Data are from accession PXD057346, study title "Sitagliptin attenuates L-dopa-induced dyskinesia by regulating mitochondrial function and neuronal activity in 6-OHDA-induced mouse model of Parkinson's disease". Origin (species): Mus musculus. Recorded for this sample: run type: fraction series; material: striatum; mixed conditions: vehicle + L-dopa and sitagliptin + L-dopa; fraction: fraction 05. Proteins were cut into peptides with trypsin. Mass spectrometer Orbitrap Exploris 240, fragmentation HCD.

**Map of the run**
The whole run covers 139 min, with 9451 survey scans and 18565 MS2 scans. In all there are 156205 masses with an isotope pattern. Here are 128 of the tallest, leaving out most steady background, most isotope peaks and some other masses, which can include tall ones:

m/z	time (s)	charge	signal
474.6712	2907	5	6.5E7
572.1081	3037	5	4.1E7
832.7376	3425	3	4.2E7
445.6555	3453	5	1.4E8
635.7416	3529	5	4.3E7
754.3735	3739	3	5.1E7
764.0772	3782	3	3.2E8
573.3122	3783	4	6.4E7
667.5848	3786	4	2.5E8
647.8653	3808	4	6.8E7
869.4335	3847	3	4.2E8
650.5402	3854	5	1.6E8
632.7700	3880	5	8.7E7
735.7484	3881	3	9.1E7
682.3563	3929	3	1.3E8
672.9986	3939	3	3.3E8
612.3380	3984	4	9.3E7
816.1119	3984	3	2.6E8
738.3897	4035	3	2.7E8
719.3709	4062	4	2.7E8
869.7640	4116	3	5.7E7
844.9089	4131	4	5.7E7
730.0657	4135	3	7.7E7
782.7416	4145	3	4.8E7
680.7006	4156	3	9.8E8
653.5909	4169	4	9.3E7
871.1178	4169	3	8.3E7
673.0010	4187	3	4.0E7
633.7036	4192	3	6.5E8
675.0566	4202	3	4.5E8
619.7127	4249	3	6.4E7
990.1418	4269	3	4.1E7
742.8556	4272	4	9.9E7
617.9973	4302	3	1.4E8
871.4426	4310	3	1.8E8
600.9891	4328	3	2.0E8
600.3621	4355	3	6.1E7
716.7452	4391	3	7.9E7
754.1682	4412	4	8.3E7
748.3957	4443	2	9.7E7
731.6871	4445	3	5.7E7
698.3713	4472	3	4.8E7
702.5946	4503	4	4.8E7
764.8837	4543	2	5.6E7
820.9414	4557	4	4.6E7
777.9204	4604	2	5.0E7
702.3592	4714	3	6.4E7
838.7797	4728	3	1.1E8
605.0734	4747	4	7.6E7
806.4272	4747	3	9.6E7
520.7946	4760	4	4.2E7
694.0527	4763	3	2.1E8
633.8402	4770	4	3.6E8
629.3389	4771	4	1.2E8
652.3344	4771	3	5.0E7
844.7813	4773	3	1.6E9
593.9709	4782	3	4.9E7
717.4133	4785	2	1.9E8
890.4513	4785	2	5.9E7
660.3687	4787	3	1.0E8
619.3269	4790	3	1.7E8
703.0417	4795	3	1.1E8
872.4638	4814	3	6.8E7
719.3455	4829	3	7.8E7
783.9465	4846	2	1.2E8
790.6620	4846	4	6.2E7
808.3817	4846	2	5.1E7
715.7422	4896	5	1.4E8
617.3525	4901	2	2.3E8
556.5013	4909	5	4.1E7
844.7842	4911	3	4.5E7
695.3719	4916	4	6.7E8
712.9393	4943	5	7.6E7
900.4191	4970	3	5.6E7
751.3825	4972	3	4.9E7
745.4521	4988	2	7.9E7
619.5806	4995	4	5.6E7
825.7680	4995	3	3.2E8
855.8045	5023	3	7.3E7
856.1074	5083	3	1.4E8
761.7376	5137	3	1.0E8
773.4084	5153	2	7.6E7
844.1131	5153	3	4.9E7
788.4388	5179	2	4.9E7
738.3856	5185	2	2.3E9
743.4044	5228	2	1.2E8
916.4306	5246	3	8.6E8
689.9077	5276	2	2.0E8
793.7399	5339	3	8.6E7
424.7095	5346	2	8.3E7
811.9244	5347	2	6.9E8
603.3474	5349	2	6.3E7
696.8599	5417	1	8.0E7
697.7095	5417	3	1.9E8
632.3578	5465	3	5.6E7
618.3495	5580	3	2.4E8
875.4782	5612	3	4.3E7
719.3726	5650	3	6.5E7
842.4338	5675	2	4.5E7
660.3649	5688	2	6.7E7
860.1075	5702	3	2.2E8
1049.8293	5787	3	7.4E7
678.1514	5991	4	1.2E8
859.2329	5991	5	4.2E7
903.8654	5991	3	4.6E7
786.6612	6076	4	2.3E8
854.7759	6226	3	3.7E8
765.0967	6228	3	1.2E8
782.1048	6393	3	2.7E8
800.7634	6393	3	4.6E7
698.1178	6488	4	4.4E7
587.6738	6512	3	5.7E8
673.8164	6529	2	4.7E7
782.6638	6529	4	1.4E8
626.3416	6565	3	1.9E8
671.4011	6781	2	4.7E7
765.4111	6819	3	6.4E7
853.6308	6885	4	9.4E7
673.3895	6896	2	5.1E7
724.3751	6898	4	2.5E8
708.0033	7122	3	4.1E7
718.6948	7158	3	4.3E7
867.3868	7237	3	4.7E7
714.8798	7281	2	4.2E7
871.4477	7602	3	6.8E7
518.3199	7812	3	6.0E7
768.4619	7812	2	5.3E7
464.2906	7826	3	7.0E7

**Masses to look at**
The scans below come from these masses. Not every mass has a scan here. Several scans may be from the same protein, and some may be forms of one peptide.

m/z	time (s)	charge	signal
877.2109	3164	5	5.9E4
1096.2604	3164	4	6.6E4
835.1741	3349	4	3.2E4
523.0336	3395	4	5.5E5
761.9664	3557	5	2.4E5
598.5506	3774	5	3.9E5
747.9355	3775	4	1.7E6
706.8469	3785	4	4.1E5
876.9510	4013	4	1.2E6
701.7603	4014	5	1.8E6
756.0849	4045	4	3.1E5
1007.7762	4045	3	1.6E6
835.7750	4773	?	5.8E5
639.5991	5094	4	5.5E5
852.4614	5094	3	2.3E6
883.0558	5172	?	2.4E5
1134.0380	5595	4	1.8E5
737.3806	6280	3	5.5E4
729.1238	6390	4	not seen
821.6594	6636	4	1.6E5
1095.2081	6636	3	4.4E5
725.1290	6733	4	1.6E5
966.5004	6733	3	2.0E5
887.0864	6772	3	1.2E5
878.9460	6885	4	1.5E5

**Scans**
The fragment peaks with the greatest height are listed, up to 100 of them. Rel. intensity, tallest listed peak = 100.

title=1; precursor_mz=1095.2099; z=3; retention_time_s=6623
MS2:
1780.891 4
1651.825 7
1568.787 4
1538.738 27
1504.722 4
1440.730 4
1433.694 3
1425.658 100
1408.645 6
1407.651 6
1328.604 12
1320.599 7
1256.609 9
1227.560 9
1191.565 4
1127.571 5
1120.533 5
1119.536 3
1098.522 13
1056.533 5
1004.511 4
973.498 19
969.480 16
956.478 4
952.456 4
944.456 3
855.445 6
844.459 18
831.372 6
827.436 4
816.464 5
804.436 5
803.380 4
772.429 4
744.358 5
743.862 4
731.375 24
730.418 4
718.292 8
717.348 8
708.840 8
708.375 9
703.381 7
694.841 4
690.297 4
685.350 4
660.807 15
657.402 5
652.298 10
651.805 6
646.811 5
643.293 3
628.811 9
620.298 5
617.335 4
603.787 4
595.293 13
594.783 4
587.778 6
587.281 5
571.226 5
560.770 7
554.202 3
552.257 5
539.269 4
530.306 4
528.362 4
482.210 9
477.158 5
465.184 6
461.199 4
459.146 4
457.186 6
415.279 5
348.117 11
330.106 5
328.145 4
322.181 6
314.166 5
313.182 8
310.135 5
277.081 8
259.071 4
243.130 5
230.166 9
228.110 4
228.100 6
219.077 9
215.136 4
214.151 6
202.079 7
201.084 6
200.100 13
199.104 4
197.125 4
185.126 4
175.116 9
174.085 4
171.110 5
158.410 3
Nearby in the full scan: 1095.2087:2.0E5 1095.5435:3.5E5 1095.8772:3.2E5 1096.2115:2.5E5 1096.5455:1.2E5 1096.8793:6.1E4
Interpreted peaks: 175.116 is y1, 322.181 is y2, 482.210 is y3, 595.293 is y4, 708.375 is y5, 855.445 is y6, 969.480 is y7, 1098.522 is y8, 1227.560 is y9, 1328.604 is y10, 1425.658 is y11, 1538.738 is y12, 1651.825 is y13, 202.079 is b2, 731.375 is b5, 844.459 is b6, 973.498 is b7, 1120.533 is b8, 560.770 is b8²⁺, 1191.565 is b9, 1320.599 is b10, 660.807 is b10²⁺, 1433.694 is b11, 717.348 is b11²⁺, 1504.722 is b12, 465.184 is y3-NH3, 952.456 is y7-NH3, 1407.651 is y11-H2O, 1408.645 is y11-NH3, 827.436 is b6-NH3, 956.478 is b7-NH3, 1056.533 is b8-CH4SO, 552.257 is b8-NH3²⁺, 1127.571 is b9-CH4SO, 587.281 is b9-H2O²⁺, 587.778 is b9-NH3²⁺, 1256.609 is b10-CH4SO, 651.805 is b10-H2O²⁺, 652.298 is b10-NH3²⁺, 708.840 is b11-NH3²⁺, 1440.730 is b12-CH4SO, 743.862 is b12-H2O²⁺, 744.358 is b12-NH3²⁺, 1568.787 is b13-CH4SO, 174.085 is a2, 703.381 is a5, 816.464 is a6, 171.110 is PT-CO internal, 185.126 is LA internal, 199.104 is PT internal, 200.100 is AQ internal, 201.084 is AE internal, 215.136 is IE-CO internal, 219.077 is M(+15.99)A internal, 243.130 is IE internal, 259.071 is EM(+15.99)-H2O internal, 277.081 is EM(+15.99) internal, 310.135 is PTE-H2O internal, 313.182 is LAQ internal, 314.166 is AEL internal, 328.145 is PTE internal, 330.106 is EM(+15.99)A-H2O internal, 348.117 is EM(+15.99)A internal, 415.279 is GK(+229.16) internal, 457.186 is PTEE internal, 461.199 is IEM(+15.99)A internal, 477.158 is EM(+15.99)AE internal, 528.362 is GK(+229.16)I internal, 530.306 is DGK(+229.16) internal, 571.226 is PTEEN internal, 617.335 is SDGK(+229.16) internal, 657.402 is GK(+229.16)IE internal, 718.292 is PTEENF internal, 230.166 is cleaved tag
Proposed peptides: {"NSDGK(+229.16)IEM(+15.99)AELAQILPTEENFLLC(+57.02)FR": "secure"}
From: Calretinin (Calb2, Q08331)

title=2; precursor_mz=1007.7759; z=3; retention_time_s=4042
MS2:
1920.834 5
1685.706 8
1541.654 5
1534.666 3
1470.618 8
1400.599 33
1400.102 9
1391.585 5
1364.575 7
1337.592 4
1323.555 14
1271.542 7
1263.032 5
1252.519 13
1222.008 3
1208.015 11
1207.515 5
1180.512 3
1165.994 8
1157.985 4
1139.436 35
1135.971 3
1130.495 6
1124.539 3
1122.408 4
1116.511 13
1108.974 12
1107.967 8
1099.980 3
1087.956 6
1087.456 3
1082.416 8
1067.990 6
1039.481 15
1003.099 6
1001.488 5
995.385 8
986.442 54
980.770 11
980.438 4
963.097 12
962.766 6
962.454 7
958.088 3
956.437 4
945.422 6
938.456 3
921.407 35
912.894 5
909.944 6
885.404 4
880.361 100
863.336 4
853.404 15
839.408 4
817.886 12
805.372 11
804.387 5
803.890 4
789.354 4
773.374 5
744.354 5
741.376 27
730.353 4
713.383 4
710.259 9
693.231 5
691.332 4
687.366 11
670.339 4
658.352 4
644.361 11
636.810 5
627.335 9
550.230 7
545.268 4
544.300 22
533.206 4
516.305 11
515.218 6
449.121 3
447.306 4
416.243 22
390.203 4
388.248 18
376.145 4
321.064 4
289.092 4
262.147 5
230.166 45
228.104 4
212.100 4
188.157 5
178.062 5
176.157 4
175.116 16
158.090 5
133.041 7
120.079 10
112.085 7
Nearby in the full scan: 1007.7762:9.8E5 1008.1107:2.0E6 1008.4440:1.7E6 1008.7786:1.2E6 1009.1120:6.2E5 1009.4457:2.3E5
Interpreted peaks: 175.116 is y1, 262.147 is y2, 390.203 is y3, 550.230 is y4, 710.259 is y5, 880.361 is y7, 995.385 is y8, 1082.416 is y9, 1139.436 is y10, 1252.519 is y11, 1323.555 is y12, 1470.618 is y13, 1541.654 is y14, 1685.706 is y16, 921.407 is y17²⁺, 1108.974 is y20²⁺, 1165.994 is y21²⁺, 416.243 is b1, 544.300 is b2, 691.332 is b3, 805.372 is b4, 1180.512 is b7, 885.404 is b13²⁺, 158.090 is y1-NH3, 533.206 is y4-NH3, 693.231 is y5-NH3, 863.336 is y7-NH3, 1122.408 is y10-NH3, 912.894 is y17-NH3²⁺, 627.335 is b3-CH4SO, 741.376 is b4-CH4SO, 1001.488 is b6-CH4SO, 1116.511 is b7-CH4SO, 1534.666 is b11-NH3, 388.248 is a1, 516.305 is a2, 986.442 is precursor-CH4SO³⁺, 212.100 is NP internal, 289.092 is C(+57.02)Q internal, 321.064 is C(+57.02)C(+57.02) internal, 376.145 is PYD internal, 449.121 is C(+57.02)C(+57.02)Q internal, 112.085 is imm. R-NH3, 120.079 is imm. F, 133.041 is imm. C(cam), 230.166 is cleaved tag
Proposed peptides: {"(+229.16)-WQM(+15.99)NPYDRGSAFAIGSDGLC(+57.02)C(+57.02)QSR": "secure"}
From: ATP-dependent RNA helicase DDX1 (Ddx1, Q91VR5)

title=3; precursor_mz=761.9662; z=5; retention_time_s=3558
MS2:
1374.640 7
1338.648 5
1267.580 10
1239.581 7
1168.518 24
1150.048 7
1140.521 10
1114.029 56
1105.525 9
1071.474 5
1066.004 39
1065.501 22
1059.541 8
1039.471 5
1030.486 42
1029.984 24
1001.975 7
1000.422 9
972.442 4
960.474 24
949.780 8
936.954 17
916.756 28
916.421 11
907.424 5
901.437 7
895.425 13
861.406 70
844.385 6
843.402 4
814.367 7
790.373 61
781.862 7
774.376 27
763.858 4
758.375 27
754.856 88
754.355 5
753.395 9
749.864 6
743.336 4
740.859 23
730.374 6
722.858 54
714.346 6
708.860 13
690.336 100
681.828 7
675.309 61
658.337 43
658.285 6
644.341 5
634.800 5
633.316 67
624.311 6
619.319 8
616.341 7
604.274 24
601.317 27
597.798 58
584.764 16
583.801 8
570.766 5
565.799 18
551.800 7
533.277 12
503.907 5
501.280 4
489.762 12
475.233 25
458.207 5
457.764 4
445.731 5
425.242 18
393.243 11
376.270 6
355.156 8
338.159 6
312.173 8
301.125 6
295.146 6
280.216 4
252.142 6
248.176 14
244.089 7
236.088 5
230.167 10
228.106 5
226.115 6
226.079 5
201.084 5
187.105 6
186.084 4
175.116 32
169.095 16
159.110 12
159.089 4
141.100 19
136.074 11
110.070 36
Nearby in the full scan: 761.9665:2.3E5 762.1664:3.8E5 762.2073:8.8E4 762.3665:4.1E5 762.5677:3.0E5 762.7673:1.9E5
Interpreted peaks: 175.116 is y1, 312.173 is y2, 475.233 is y3, 604.274 is y4, 675.309 is y5, 338.159 is y5²⁺, 774.376 is y6, 861.406 is y7, 960.474 is y8, 1059.541 is y9, 901.437 is y15²⁺, 936.954 is y16²⁺, 1029.984 is y18²⁺, 1065.501 is y19²⁺, 1114.029 is y20²⁺, 425.242 is b3²⁺, 489.762 is b4²⁺, 533.277 is b5²⁺, 597.798 is b6²⁺, 633.316 is b7²⁺, 690.336 is b8²⁺, 754.856 is b9²⁺, 790.373 is b10²⁺, 916.421 is b21³⁺, 295.146 is y2-NH3, 458.207 is y3-NH3, 658.285 is y5-NH3, 843.402 is y7-H2O, 844.385 is y7-NH3, 1105.525 is y20-NH3²⁺, 624.311 is b7-H2O²⁺, 681.828 is b8-NH3²⁺, 781.862 is b10-NH3²⁺, 141.100 is AP-CO internal, 159.110 is VS-CO internal, 169.095 is AP internal, 186.084 is AN internal, 187.105 is VS internal, 201.084 is EA internal, 226.079 is NE-H2O internal, 226.115 is PAG internal, 244.089 is NE internal, 301.125 is YH internal, 355.156 is PAGE internal, 110.070 is imm. H, 136.074 is imm. Y, 159.089 is imm. W, 230.167 is cleaved tag, 916.756 is b21³⁺ 13C, 1030.486 is y18²⁺ 13C, 1066.004 is y19²⁺ 13C
Proposed peptides: {"(+229.16)-K(+229.16)M(+15.99)DESEANEAPAGEAAAREWEVVSVAEYHR": "secure"}
From: Oxidation resistance protein 1 (Oxr1, Q4KMM3)

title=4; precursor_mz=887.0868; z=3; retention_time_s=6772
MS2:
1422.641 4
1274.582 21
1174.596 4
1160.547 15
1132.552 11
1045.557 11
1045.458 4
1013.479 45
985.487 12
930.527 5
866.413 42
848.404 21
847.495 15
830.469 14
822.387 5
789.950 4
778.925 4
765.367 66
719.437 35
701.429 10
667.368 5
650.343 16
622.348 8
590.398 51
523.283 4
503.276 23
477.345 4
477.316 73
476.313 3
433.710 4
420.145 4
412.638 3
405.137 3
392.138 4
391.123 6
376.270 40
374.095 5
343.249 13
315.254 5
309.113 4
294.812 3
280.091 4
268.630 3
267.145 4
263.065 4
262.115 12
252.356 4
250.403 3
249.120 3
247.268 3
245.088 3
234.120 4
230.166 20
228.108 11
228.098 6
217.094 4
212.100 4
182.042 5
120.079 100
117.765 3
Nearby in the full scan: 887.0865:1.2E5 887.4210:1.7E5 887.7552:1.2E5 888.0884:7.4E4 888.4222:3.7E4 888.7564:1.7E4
Interpreted peaks: 376.270 is y1, 477.316 is y2, 590.398 is y3, 719.437 is y4, 847.495 is y5, 343.249 is b1, 503.276 is b2, 650.343 is b3, 765.367 is b4, 866.413 is b5, 1013.479 is b6, 1160.547 is b7, 1274.582 is b8, 701.429 is y4-H2O, 830.469 is y5-NH3, 930.527 is y6-CH4SO, 1045.557 is y7-CH4SO, 1174.596 is y8-CH4SO, 848.404 is b5-H2O, 315.254 is a1, 622.348 is a3, 985.487 is a6, 1132.552 is a7, 234.120 is FN-CO internal, 249.120 is TF internal, 262.115 is FN internal, 263.065 is DM(+15.99) internal, 391.123 is DM(+15.99)Q internal, 392.138 is FED internal, 405.137 is M(+15.99)QE internal, 120.079 is imm. F, 230.166 is cleaved tag
Proposed peptides: {"(+229.16)-LC(+57.02)FN(+0.98)TFFNFEDM(+15.99)QEITK(+229.16)": "secure"}
From: Protein NDRG4 (Ndrg4, Q8BTG7)

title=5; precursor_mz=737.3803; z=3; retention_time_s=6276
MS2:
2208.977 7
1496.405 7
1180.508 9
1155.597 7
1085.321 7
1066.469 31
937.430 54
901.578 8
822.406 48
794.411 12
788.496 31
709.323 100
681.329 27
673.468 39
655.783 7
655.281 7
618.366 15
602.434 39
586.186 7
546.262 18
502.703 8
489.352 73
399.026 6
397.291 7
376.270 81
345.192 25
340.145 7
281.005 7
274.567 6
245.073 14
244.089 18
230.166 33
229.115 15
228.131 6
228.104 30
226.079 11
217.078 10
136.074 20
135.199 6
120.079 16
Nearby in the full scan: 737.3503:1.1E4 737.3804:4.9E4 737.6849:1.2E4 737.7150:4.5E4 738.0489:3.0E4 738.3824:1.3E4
Interpreted peaks: 376.270 is y1, 489.352 is y2, 602.434 is y3, 673.468 is y4, 788.496 is y5, 901.578 is y6, 345.192 is b1, 546.262 is b4, 709.323 is b5, 822.406 is b6, 937.430 is b7, 1066.469 is b8, 1180.508 is b9, 681.329 is a5, 794.411 is a6, 217.078 is DE-CO internal, 226.079 is EN-H2O internal, 229.115 is ID internal, 244.089 is EN internal, 245.073 is DE internal, 136.074 is imm. Y, 230.166 is cleaved tag
Proposed peptides: {"(+229.16)-DGSGYIDENELDALLK(+229.16)": "secure"}
From: Calretinin (Calb2, Q08331)

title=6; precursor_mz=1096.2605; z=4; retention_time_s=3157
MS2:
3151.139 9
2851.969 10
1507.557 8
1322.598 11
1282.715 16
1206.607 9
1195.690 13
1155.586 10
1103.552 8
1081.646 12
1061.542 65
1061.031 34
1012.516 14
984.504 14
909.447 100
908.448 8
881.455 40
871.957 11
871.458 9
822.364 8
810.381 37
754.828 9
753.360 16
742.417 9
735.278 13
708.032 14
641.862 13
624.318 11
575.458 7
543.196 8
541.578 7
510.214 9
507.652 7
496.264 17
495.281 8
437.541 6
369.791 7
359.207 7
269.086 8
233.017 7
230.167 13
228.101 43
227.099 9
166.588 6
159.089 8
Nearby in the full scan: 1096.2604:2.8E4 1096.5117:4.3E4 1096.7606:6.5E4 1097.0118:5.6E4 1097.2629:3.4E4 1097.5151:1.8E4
Interpreted peaks: 1081.646 is y6, 1195.690 is y7, 1282.715 is y8, 641.862 is y8²⁺, 1012.516 is y15²⁺, 359.207 is b1, 496.264 is b2, 624.318 is b3, 753.360 is b4, 810.381 is b5, 909.447 is b6, 1322.598 is b10, 754.828 is b12²⁺, 881.455 is a6, 510.214 is PGPEE internal, 543.196 is PNSDE internal, 159.089 is imm. W, 230.167 is cleaved tag
Proposed peptides: {"(+229.16)-EHQEGVPNSDEGYWDSTTPGPEEESISNSSSSK(+229.16)K(+229.16)": "probable"}
From: APC membrane recruitment protein 2 (Amer2, Q8CCJ4)

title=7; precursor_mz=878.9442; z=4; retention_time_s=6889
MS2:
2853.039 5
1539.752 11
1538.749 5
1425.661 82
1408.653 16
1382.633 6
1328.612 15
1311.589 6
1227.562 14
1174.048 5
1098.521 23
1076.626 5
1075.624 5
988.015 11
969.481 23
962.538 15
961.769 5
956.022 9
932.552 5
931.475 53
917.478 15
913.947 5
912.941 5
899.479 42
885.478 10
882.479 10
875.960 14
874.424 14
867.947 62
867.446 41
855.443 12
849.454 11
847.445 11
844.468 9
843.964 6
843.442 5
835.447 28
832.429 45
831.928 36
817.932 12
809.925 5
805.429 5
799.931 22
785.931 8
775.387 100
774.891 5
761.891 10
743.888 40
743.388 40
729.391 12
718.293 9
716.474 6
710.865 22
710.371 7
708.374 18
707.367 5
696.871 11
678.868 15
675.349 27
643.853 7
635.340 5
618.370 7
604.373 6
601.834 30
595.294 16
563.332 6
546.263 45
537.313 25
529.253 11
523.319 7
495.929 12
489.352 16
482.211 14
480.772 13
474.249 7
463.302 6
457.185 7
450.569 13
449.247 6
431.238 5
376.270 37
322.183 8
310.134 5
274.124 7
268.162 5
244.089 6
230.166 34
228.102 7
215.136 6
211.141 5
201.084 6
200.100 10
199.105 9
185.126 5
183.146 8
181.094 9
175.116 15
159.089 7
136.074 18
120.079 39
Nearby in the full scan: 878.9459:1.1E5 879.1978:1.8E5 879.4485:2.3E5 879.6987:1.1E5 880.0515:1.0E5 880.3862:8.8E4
Compared with scan 1, the neutral mass is about 229.14 Da heavier. Recurring here: that scan's y5, y6, y7, y8, y9, y10, y11 and y12. Moved by the same mass, divided by the ion's charge: that scan's b8²⁺ to 675.349, b10²⁺ to 775.387, b11²⁺ to 831.928.
Interpreted peaks: 175.116 is y1, 322.183 is y2, 482.211 is y3, 595.294 is y4, 708.374 is y5, 855.443 is y6, 969.481 is y7, 1098.521 is y8, 1227.562 is y9, 1328.612 is y10, 1425.661 is y11, 1538.749 is y12, 431.238 is b2, 546.263 is b3, 480.772 is b5²⁺, 537.313 is b6²⁺, 601.834 is b7²⁺, 675.349 is b8²⁺, 710.865 is b9²⁺, 775.387 is b10²⁺, 831.928 is b11²⁺, 867.446 is b12²⁺, 931.475 is b13²⁺, 988.015 is b14²⁺, 1311.589 is y10-NH3, 181.094 is PT-H2O internal, 183.146 is LP-CO internal, 185.126 is LA internal, 199.105 is PT internal, 200.100 is AQ internal, 201.084 is AE internal, 211.141 is LP internal, 244.089 is EN internal, 457.185 is PTEE internal, 718.293 is PTEENF internal, 120.079 is imm. F, 230.166 is cleaved tag, 832.429 is b11²⁺ 13C, 867.947 is b12²⁺ 13C
Proposed peptides: {"(+229.16)-NSDGK(+229.16)IEM(+15.99)AELAQILPTEENFLLC(+57.02)FR": "secure"}
From: Calretinin (Calb2, Q08331)

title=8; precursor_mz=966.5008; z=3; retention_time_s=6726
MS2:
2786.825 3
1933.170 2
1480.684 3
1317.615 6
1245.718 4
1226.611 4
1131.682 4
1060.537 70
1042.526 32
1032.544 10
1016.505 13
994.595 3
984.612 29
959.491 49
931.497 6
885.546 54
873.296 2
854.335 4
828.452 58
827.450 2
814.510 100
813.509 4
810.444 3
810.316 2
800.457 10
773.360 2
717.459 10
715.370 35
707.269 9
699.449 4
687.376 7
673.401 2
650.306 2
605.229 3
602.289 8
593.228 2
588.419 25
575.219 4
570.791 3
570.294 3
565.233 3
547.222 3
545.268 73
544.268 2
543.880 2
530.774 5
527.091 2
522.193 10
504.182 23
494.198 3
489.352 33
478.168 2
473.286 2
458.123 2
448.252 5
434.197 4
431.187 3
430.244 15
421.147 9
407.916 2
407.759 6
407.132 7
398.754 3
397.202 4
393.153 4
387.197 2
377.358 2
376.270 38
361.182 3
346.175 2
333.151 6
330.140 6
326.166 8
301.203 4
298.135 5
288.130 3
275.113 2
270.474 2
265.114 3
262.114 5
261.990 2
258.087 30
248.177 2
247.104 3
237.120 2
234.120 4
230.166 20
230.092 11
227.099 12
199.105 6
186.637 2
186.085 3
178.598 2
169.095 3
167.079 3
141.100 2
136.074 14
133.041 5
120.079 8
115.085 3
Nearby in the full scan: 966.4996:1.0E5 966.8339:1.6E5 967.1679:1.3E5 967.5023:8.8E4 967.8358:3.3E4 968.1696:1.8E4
Interpreted peaks: 376.270 is y1, 489.352 is y2, 588.419 is y3, 717.459 is y4, 814.510 is y5, 407.759 is y5²⁺, 885.546 is y6, 984.612 is y7, 1131.682 is y8, 1245.718 is y9, 301.203 is b1, 430.244 is b2, 545.268 is b3, 602.289 is b4, 715.370 is b5, 828.452 is b6, 959.491 is b7, 1060.537 is b8, 1317.615 is b10, 1480.684 is b11, 699.449 is y4-H2O, 398.754 is y5-H2O²⁺, 810.444 is b6-H2O, 1042.526 is b8-H2O, 687.376 is a5, 800.457 is a6, 931.497 is a7, 1032.544 is a8, 141.100 is AP-CO internal, 169.095 is AP internal, 186.085 is AN internal, 199.105 is TP internal, 227.099 is PE internal, 230.092 is PC(+57.02)-CO internal, 234.120 is NF-CO internal, 237.120 is YT-CO internal, 247.104 is YT-H2O internal, 258.087 is PC(+57.02) internal, 262.114 is NF internal, 265.114 is YT internal, 298.135 is APE internal, 326.166 is PEV internal, 330.140 is MTP internal, 333.151 is ANF internal, 346.175 is LMT internal, 361.182 is NFV internal, 397.202 is VAPE internal, 421.147 is PC(+57.02)Y internal, 434.197 is TANF internal, 522.193 is TPC(+57.02)Y internal, 593.228 is PC(+57.02)YTA internal, 707.269 is PC(+57.02)YTAN internal, 120.079 is imm. F, 133.041 is imm. C(cam), 136.074 is imm. Y, 230.166 is cleaved tag
Proposed peptides: {"(+229.16)-AEN(+0.98)GLLMTPC(+57.02)YTANFVAPEVLK(+229.16)": "secure"}
From: Ribosomal protein S6 kinase alpha-1 (Rps6ka1, P18653) (or a close relative)

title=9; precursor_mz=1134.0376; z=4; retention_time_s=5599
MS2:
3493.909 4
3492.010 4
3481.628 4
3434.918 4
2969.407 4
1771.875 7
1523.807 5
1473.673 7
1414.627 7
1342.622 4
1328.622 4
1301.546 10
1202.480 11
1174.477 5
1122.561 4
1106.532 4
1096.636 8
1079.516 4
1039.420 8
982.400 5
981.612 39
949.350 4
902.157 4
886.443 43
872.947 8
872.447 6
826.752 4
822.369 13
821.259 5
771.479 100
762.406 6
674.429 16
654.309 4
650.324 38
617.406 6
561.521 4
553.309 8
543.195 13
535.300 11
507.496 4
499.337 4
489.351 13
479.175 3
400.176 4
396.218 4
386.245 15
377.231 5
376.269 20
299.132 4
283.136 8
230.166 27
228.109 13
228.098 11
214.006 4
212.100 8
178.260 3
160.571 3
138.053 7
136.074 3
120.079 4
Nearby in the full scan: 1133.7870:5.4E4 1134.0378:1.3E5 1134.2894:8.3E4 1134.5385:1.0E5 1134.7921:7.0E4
Interpreted peaks: 376.269 is y1, 489.351 is y2, 617.406 is y3, 674.429 is y4, 771.479 is y5, 386.245 is y5²⁺, 981.612 is y7, 1096.636 is y8, 1523.807 is y12, 762.406 is y12²⁺, 377.231 is b1, 535.300 is b3, 650.324 is b4, 822.369 is b6, 982.400 is b7, 1039.420 is b8, 1202.480 is b9, 1301.546 is b10, 1414.627 is b11, 1771.875 is b12, 886.443 is b12²⁺, 1106.532 is y18-NH3²⁺, 1174.477 is a9, 212.100 is NP internal, 283.136 is PGQ internal, 299.132 is PNS internal, 396.218 is LPGQ internal, 543.195 is PNSED internal, 821.259 is PQC(+57.02)M(+15.99)C(+57.02)Q internal, 120.079 is imm. F, 136.074 is imm. Y, 230.166 is cleaved tag
Proposed peptides: {"(+229.16)-FSAN(+0.98)GDC(+57.02)GYVLK(+229.16)PQC(+57.02)M(+15.99)C(+57.02)QGVFNPNSEDPLPGQLK(+229.16) selected as M+1": "uncertain", "(+229.16)-FSAN(+0.98)GDC(+57.02)GYVLK(+229.16)PQC(+57.02)M(+15.99)C(+57.02)QGVFN(+0.98)PNSEDPLPGQLK(+229.16)": "outside chance", "(+229.16)-FSAN(+0.98)GDC(+57.02)GYVLK(+229.16)PQ(+0.98)C(+57.02)M(+15.99)C(+57.02)QGVFNPNSEDPLPGQLK(+229.16)": "outside chance"}
From: Isoform 2 of 1-phosphatidylinositol 4,5-bisphosphate phosphodiesterase eta-2 (Plch2, A2AP18-2) (or a close relative)

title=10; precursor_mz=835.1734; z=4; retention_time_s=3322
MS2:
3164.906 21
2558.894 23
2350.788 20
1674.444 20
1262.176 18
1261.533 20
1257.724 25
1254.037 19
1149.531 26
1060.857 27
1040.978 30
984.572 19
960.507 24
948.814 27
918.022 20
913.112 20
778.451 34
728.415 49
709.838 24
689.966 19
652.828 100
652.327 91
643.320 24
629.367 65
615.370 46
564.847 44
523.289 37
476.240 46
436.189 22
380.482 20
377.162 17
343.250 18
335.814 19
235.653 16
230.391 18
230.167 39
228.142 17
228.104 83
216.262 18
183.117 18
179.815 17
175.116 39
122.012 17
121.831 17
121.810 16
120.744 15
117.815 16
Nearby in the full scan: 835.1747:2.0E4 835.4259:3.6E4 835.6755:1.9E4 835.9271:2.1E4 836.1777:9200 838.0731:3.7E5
Interpreted peaks: 175.116 is y1, 476.240 is y4, 523.289 is y7²⁺, 652.327 is y9²⁺, 709.838 is y10²⁺, 1040.978 is y16²⁺, 343.250 is b1, 564.847 is b6²⁺, 1257.724 is b7, 629.367 is b7²⁺, 728.415 is b9²⁺, 960.507 is b13²⁺, 228.142 is y2-H2O, 643.320 is y9-H2O²⁺, 1254.037 is y20-H2O²⁺, 230.167 is cleaved tag, 652.828 is y9²⁺ 13C
Proposed peptides: {"(+229.16)-LLK(+229.16)EGEEPTVYSDDEEPK(+229.16)DETAR": "probable"}
From: Membrane-associated progesterone receptor component 1 (Pgrmc1, O55022)

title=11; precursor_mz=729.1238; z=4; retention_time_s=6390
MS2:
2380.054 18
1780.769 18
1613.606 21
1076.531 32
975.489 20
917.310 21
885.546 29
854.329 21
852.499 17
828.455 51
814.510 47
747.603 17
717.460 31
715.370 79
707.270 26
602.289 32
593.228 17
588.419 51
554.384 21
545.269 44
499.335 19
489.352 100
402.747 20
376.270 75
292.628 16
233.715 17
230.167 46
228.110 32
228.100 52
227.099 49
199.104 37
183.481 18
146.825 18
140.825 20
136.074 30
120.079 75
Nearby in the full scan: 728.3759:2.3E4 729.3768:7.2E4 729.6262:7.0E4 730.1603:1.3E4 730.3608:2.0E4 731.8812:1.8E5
Relative to scan 8, this peptide measures about 15.99 Da heavier. The peaks in common include that scan's b5, b6, y1, y2, y3, y4, y5 and y6. Shifted by that mass: scan 8's b7 to 975.489, b8 to 1076.531.
Interpreted peaks: 376.270 is y1, 489.352 is y2, 588.419 is y3, 717.460 is y4, 814.510 is y5, 885.546 is y6, 545.269 is b3, 602.289 is b4, 715.370 is b5, 828.455 is b6, 975.489 is b7, 1076.531 is b8, 199.104 is TP internal, 227.099 is PE internal, 593.228 is PC(+57.02)YTA internal, 707.270 is PC(+57.02)YTAN internal, 120.079 is imm. F, 136.074 is imm. Y, 230.167 is cleaved tag
Proposed peptides: {"(+229.16)-AEN(+0.98)GLLM(+15.99)TPC(+57.02)YTANFVAPEVLK(+229.16)": "probable"}
From: Ribosomal protein S6 kinase alpha-1 (Rps6ka1, P18653) (or a close relative)

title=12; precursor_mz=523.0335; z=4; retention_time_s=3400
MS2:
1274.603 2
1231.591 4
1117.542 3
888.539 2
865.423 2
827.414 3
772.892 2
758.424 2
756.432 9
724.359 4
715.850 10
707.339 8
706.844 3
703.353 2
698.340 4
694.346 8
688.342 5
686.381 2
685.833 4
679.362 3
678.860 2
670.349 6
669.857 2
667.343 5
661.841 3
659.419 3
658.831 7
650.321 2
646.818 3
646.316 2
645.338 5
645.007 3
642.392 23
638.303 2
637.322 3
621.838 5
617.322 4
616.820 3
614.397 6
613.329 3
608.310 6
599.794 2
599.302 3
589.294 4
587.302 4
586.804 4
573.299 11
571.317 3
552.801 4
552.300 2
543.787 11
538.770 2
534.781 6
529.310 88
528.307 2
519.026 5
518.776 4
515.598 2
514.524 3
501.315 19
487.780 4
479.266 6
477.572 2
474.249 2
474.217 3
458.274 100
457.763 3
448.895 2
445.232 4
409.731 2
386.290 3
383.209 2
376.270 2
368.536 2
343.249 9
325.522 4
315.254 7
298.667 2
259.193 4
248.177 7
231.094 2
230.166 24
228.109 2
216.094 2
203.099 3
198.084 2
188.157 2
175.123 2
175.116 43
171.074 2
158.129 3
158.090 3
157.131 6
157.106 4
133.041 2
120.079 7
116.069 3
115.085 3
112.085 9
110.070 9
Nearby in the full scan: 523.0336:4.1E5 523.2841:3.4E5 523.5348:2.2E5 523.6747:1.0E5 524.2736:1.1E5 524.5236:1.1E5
Interpreted peaks: 175.116 is y1, 487.780 is y7²⁺, 325.522 is y7³⁺, 552.300 is y8²⁺, 368.536 is y8³⁺, 616.820 is y9²⁺, 667.343 is y10²⁺, 445.232 is y10³⁺, 724.359 is y11²⁺, 343.249 is b1, 458.274 is b2, 529.310 is b3, 642.392 is b4, 756.432 is b5, 157.106 is y1-H2O, 158.090 is y1-NH3, 474.217 is y3-NH3, 587.302 is y4-NH3, 688.342 is y5-NH3, 479.266 is y7-NH3²⁺, 543.787 is y8-NH3²⁺, 608.310 is y9-NH3²⁺, 658.831 is y10-NH3²⁺, 715.850 is y11-NH3²⁺, 865.423 is y14-NH3²⁺, 315.254 is a1, 501.315 is a3, 614.397 is a4, 518.776 is precursor-NH3⁴⁺, 198.084 is NT-H2O internal, 203.099 is TE-CO internal, 216.094 is NT internal, 231.094 is TE internal, 112.085 is imm. R-NH3, 133.041 is imm. C(cam), 230.166 is cleaved tag, 519.026 is precursor-NH3⁴⁺ 13C, 617.322 is y9²⁺ 13C
Proposed peptides: {"(+229.16)-IDALNTEELRTLC(+57.02)RR": "secure"}
From: Oxidation resistance protein 1 (Oxr1, Q4KMM3)

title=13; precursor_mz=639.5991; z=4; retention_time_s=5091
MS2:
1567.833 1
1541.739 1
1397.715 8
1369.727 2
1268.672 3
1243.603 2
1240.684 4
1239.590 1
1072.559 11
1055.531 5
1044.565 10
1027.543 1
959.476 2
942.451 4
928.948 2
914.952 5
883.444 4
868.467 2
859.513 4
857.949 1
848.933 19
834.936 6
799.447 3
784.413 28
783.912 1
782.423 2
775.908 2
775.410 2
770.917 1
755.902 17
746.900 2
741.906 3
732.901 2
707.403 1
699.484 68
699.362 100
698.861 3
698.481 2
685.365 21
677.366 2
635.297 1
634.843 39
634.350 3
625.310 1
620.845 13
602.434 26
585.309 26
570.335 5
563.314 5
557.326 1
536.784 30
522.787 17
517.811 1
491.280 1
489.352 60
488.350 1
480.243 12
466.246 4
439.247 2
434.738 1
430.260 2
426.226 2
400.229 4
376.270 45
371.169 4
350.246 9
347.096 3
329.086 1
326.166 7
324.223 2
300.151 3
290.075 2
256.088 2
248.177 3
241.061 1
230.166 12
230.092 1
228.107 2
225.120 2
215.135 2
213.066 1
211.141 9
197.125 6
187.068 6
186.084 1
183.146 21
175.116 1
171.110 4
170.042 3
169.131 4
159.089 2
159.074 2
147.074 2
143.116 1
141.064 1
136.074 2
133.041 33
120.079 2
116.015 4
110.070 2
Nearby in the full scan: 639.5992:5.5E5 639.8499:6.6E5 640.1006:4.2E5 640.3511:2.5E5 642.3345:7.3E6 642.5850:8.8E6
Interpreted peaks: 376.270 is y1, 489.352 is y2, 602.434 is y3, 699.484 is y4, 350.246 is y4²⁺, 859.513 is y5, 430.260 is y5²⁺, 557.326 is b3, 799.447 is b5, 400.229 is b5²⁺, 959.476 is b6, 480.243 is b6²⁺, 1072.559 is b7, 536.784 is b7²⁺, 585.309 is b8²⁺, 1268.672 is b9, 634.843 is b9²⁺, 1397.715 is b10, 699.362 is b10²⁺, 755.902 is b11²⁺, 1567.833 is b12, 784.413 is b12²⁺, 848.933 is b13²⁺, 928.948 is b14²⁺, 1369.727 is y10-NH3, 782.423 is b5-NH3, 942.451 is b6-NH3, 1055.531 is b7-NH3, 746.900 is b11-H2O²⁺, 775.410 is b12-H2O²⁺, 775.908 is b12-NH3²⁺, 1044.565 is a7, 1240.684 is a9, 143.116 is LG-CO internal, 159.074 is GE-CO internal, 169.131 is PV-CO internal, 171.110 is LG internal, 183.146 is LP-CO internal, 187.068 is GE internal, 197.125 is PV internal, 211.141 is LP internal, 290.075 is EC(+57.02) internal, 300.151 is ELG internal, 324.223 is PLL internal, 326.166 is PVE internal, 329.086 is GEC(+57.02)-H2O internal, 347.096 is GEC(+57.02) internal, 371.169 is C(+57.02)LP internal, 439.247 is LPVE internal, 625.310 is PVELGE internal, 133.041 is imm. C(cam), 230.166 is cleaved tag
Proposed peptides: {"(+229.16)-GNRLEC(+57.02)LPVELGEC(+57.02)PLLK(+229.16)": "secure"}
From: Volume-regulated anion channel subunit LRRC8A (Lrrc8a, Q80WG5)

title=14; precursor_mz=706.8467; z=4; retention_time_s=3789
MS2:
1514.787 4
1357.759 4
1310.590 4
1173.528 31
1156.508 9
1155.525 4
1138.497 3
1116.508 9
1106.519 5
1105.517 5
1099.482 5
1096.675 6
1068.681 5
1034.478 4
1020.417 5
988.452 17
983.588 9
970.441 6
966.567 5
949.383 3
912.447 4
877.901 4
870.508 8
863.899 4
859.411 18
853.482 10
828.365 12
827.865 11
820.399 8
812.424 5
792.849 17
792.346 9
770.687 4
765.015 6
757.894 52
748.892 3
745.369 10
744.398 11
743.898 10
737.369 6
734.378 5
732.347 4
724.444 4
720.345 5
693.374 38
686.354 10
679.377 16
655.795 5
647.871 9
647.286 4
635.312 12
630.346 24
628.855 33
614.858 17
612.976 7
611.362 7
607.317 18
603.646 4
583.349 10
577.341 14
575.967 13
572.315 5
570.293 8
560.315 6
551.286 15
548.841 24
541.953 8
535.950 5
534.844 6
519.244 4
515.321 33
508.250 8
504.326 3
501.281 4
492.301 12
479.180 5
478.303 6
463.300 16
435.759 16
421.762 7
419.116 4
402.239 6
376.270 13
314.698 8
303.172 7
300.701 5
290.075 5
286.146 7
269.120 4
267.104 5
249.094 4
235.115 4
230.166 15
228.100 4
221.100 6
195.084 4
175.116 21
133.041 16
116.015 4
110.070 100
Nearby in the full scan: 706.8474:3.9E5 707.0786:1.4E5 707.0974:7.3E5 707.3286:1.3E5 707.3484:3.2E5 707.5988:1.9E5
Interpreted peaks: 175.116 is y1, 303.172 is y2, 402.239 is y3, 515.321 is y4, 630.346 is y5, 745.369 is y6, 859.411 is y7, 988.452 is y8, 1116.508 is y9, 1173.528 is y10, 1310.590 is y11, 655.795 is y11²⁺, 314.698 is b3²⁺, 870.508 is b5, 435.759 is b5²⁺, 983.588 is b6, 492.301 is b6²⁺, 1096.675 is b7, 548.841 is b7²⁺, 628.855 is b8²⁺, 693.374 is b9²⁺, 1514.787 is b10, 757.894 is b10²⁺, 551.286 is b11³⁺, 570.293 is b12³⁺, 612.976 is b13³⁺, 732.347 is b16³⁺, 1155.525 is b17²⁺, 770.687 is b17³⁺, 286.146 is y2-NH3, 970.441 is y8-H2O, 1099.482 is y9-NH3, 1156.508 is y10-NH3, 647.286 is y11-NH3²⁺, 611.362 is b3-NH3, 724.444 is b4-NH3, 853.482 is b5-NH3, 966.567 is b6-NH3, 748.892 is b10-H2O²⁺, 1068.681 is a7, 195.084 is HG internal, 249.094 is EH-H2O internal, 267.104 is EH internal, 290.075 is C(+57.02)Q(+0.98) internal, 419.116 is C(+57.02)Q(+0.98)E internal, 110.070 is imm. H, 133.041 is imm. C(cam), 230.166 is cleaved tag
Proposed peptides: {"(+229.16)-LREIELLC(+57.02)Q(+0.98)EHGQENDDLVQR": "secure"}
From: Microtubule-associated protein RP/EB family member 2 (Mapre2, Q8R001)

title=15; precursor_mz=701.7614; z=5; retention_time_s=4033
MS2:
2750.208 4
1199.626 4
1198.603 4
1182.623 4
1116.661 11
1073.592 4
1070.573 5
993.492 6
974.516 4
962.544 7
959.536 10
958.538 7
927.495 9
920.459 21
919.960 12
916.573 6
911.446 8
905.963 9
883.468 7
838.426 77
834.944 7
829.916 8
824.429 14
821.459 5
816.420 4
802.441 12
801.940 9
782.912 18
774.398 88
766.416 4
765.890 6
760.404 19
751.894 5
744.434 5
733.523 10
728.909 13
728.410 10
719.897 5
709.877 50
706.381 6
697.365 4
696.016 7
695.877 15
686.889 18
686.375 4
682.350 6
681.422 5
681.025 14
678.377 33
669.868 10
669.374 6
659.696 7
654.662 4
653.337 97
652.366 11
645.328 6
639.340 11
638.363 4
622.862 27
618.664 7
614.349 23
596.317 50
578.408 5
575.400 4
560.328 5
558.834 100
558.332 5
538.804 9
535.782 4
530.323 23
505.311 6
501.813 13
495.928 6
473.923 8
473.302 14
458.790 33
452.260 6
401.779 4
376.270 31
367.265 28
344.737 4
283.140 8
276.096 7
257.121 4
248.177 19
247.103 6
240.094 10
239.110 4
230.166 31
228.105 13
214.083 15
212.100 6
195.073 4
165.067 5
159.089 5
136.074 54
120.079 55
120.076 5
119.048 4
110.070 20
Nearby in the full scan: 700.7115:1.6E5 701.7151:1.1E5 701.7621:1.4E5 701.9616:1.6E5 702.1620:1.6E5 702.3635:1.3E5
Interpreted peaks: 376.270 is y1, 733.523 is y2, 367.265 is y2²⁺, 473.302 is y4²⁺, 501.813 is y5²⁺, 530.323 is y6²⁺, 1116.661 is y7, 558.834 is y7²⁺, 622.862 is y8²⁺, 686.889 is y9²⁺, 760.404 is y10²⁺, 344.737 is b2²⁺, 916.573 is b4, 458.790 is b4²⁺, 538.804 is b5²⁺, 596.317 is b6²⁺, 653.337 is b7²⁺, 709.877 is b8²⁺, 774.398 is b9²⁺, 838.426 is b10²⁺, 919.960 is b11²⁺, 993.492 is b12²⁺, 614.349 is y8-NH3²⁺, 678.377 is y9-NH3²⁺, 728.410 is y10-CH4SO²⁺, 751.894 is y10-NH3²⁺, 765.890 is b9-NH3²⁺, 829.916 is b10-NH3²⁺, 911.446 is b11-NH3²⁺, 212.100 is GGP internal, 257.121 is QQ internal, 276.096 is M(+15.99)Q internal, 120.079 is imm. F, 136.074 is imm. Y, 230.166 is cleaved tag, 728.909 is y10-CH4SO²⁺ 13C, 920.459 is b11²⁺ 13C
Proposed peptides: {"(+229.16)-TK(+229.16)IDC(+57.02)DNLEQYFM(+15.99)QQGGGPDK(+229.16)K(+229.16)": "secure"}
From: ATP-dependent RNA helicase DDX1 (Ddx1, Q91VR5)

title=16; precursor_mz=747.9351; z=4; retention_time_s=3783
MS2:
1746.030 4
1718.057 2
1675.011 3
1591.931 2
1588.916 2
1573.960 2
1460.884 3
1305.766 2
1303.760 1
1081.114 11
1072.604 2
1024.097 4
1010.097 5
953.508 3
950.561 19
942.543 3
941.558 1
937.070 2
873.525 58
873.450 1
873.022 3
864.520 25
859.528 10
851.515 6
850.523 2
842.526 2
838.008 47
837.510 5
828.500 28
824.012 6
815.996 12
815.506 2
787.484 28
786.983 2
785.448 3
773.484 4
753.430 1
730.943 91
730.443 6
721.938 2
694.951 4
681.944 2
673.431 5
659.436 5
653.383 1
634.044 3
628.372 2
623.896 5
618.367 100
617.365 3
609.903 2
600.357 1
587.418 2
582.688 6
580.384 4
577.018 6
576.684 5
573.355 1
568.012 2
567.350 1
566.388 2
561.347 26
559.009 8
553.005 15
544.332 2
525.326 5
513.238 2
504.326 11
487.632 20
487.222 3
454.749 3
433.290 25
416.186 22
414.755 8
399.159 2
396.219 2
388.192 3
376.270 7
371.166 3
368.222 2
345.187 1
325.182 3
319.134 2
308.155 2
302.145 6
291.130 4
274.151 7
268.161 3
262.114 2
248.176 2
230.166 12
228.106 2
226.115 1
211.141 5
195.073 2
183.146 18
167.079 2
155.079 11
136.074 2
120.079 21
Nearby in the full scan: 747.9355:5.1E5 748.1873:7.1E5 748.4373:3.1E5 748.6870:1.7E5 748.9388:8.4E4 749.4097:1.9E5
Interpreted peaks: 376.270 is y1, 433.290 is y2, 504.326 is y3, 561.347 is y4, 618.367 is y5, 828.500 is y7, 414.755 is y7²⁺, 942.543 is y8, 587.418 is b1, 580.384 is b4²⁺, 623.896 is b5²⁺, 673.431 is b6²⁺, 1460.884 is b7, 730.943 is b7²⁺, 487.632 is b7³⁺, 1573.960 is b8, 787.484 is b8²⁺, 525.326 is b8³⁺, 1675.011 is b9, 838.008 is b9²⁺, 559.009 is b9³⁺, 1746.030 is b10, 873.525 is b10²⁺, 582.688 is b10³⁺, 950.561 is b12²⁺, 634.044 is b12³⁺, 1024.097 is b13²⁺, 1081.114 is b14²⁺, 753.430 is b15³⁺, 721.938 is b7-H2O²⁺, 864.520 is b10-H2O²⁺, 941.558 is b12-H2O²⁺, 1072.604 is b14-NH3²⁺, 1718.057 is a10, 155.079 is PG internal, 183.146 is PL-CO internal, 211.141 is PL internal, 226.115 is APG internal, 262.114 is FN internal, 268.161 is PLG internal, 302.145 is PGF internal, 319.134 is GFN internal, 325.182 is NPL internal, 396.219 is PLGGA internal, 416.186 is PGFN internal, 513.238 is PGFNP internal, 120.079 is imm. F, 230.166 is cleaved tag
Proposed peptides: {"(+229.16)-K(+229.16)K(+229.16)SQSVDITAPGFNPLGGAGK(+229.16)": "secure"}
From: Oxidation resistance protein 1 (Oxr1, Q4KMM3)

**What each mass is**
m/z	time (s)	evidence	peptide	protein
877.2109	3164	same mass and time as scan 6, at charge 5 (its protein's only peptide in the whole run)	(+229.16)-EHQEGVPNSDEGYWDSTTPGPEEESISNSSSSK(+229.16)K(+229.16)	Amer2 (rests on one peptide)
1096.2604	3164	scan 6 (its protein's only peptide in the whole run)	(+229.16)-EHQEGVPNSDEGYWDSTTPGPEEESISNSSSSK(+229.16)K(+229.16)	Amer2 (rests on one peptide)
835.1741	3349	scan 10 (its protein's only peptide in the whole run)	(+229.16)-LLK(+229.16)EGEEPTVYSDDEEPK(+229.16)DETAR	Pgrmc1 (rests on one peptide)
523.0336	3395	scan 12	(+229.16)-IDALNTEELRTLC(+57.02)RR	Oxr1
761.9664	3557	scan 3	(+229.16)-K(+229.16)M(+15.99)DESEANEAPAGEAAAREWEVVSVAEYHR	Oxr1
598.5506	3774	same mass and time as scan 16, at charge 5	(+229.16)-K(+229.16)K(+229.16)SQSVDITAPGFNPLGGAGK(+229.16)	Oxr1
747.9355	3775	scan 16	(+229.16)-K(+229.16)K(+229.16)SQSVDITAPGFNPLGGAGK(+229.16)	Oxr1
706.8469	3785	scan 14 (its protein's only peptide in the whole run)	(+229.16)-LREIELLC(+57.02)Q(+0.98)EHGQENDDLVQR	Mapre2 (rests on one peptide)
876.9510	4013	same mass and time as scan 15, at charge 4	(+229.16)-TK(+229.16)IDC(+57.02)DNLEQYFM(+15.99)QQGGGPDK(+229.16)K(+229.16)	Ddx1
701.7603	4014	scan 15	(+229.16)-TK(+229.16)IDC(+57.02)DNLEQYFM(+15.99)QQGGGPDK(+229.16)K(+229.16)	Ddx1
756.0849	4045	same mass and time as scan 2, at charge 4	(+229.16)-WQM(+15.99)NPYDRGSAFAIGSDGLC(+57.02)C(+57.02)QSR	Ddx1
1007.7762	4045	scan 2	(+229.16)-WQM(+15.99)NPYDRGSAFAIGSDGLC(+57.02)C(+57.02)QSR	Ddx1
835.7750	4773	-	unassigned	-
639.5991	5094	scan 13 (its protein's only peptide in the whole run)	(+229.16)-GNRLEC(+57.02)LPVELGEC(+57.02)PLLK(+229.16)	Lrrc8a (rests on one peptide)
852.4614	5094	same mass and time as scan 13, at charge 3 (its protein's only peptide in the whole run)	(+229.16)-GNRLEC(+57.02)LPVELGEC(+57.02)PLLK(+229.16)	Lrrc8a (rests on one peptide)
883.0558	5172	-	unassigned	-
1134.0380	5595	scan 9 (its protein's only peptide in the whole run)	(+229.16)-FSAN(+0.98)GDC(+57.02)GYVLK(+229.16)PQC(+57.02)M(+15.99)C(+57.02)QGVFNPNSEDPLPGQLK(+229.16) selected as M+1 (modification uncertain)	Plch2 (or a close relative) (rests on one peptide)
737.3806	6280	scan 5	(+229.16)-DGSGYIDENELDALLK(+229.16)	Calb2
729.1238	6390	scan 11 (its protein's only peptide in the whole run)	(+229.16)-AEN(+0.98)GLLM(+15.99)TPC(+57.02)YTANFVAPEVLK(+229.16)	Rps6ka1 (or a close relative) (rests on one peptide)
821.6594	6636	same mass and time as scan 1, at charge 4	NSDGK(+229.16)IEM(+15.99)AELAQILPTEENFLLC(+57.02)FR	Calb2
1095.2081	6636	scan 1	NSDGK(+229.16)IEM(+15.99)AELAQILPTEENFLLC(+57.02)FR	Calb2
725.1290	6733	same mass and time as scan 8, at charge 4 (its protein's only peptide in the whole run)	(+229.16)-AEN(+0.98)GLLMTPC(+57.02)YTANFVAPEVLK(+229.16)	Rps6ka1 (or a close relative) (rests on one peptide)
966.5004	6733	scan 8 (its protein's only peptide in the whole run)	(+229.16)-AEN(+0.98)GLLMTPC(+57.02)YTANFVAPEVLK(+229.16)	Rps6ka1 (or a close relative) (rests on one peptide)
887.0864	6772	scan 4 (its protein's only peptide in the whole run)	(+229.16)-LC(+57.02)FN(+0.98)TFFNFEDM(+15.99)QEITK(+229.16)	Ndrg4 (rests on one peptide)
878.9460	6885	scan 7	(+229.16)-NSDGK(+229.16)IEM(+15.99)AELAQILPTEENFLLC(+57.02)FR	Calb2

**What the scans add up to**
- Scans 1, 5 and 7: 2 peptides of Calretinin (Calb2, Q08331). These scans cover residues 78-103 and 210-225 of its 271 residues.
- Scans 2 and 15: 2 peptides of ATP-dependent RNA helicase DDX1 (Ddx1, Q91VR5). These scans cover residues 91-114 and 515-536 of its 740 residues.
- Scans 3, 12 and 16: 3 peptides of Oxidation resistance protein 1 (Oxr1, Q4KMM3). These scans cover residues 11-31, 625-654 and 656-670 of its 866 residues.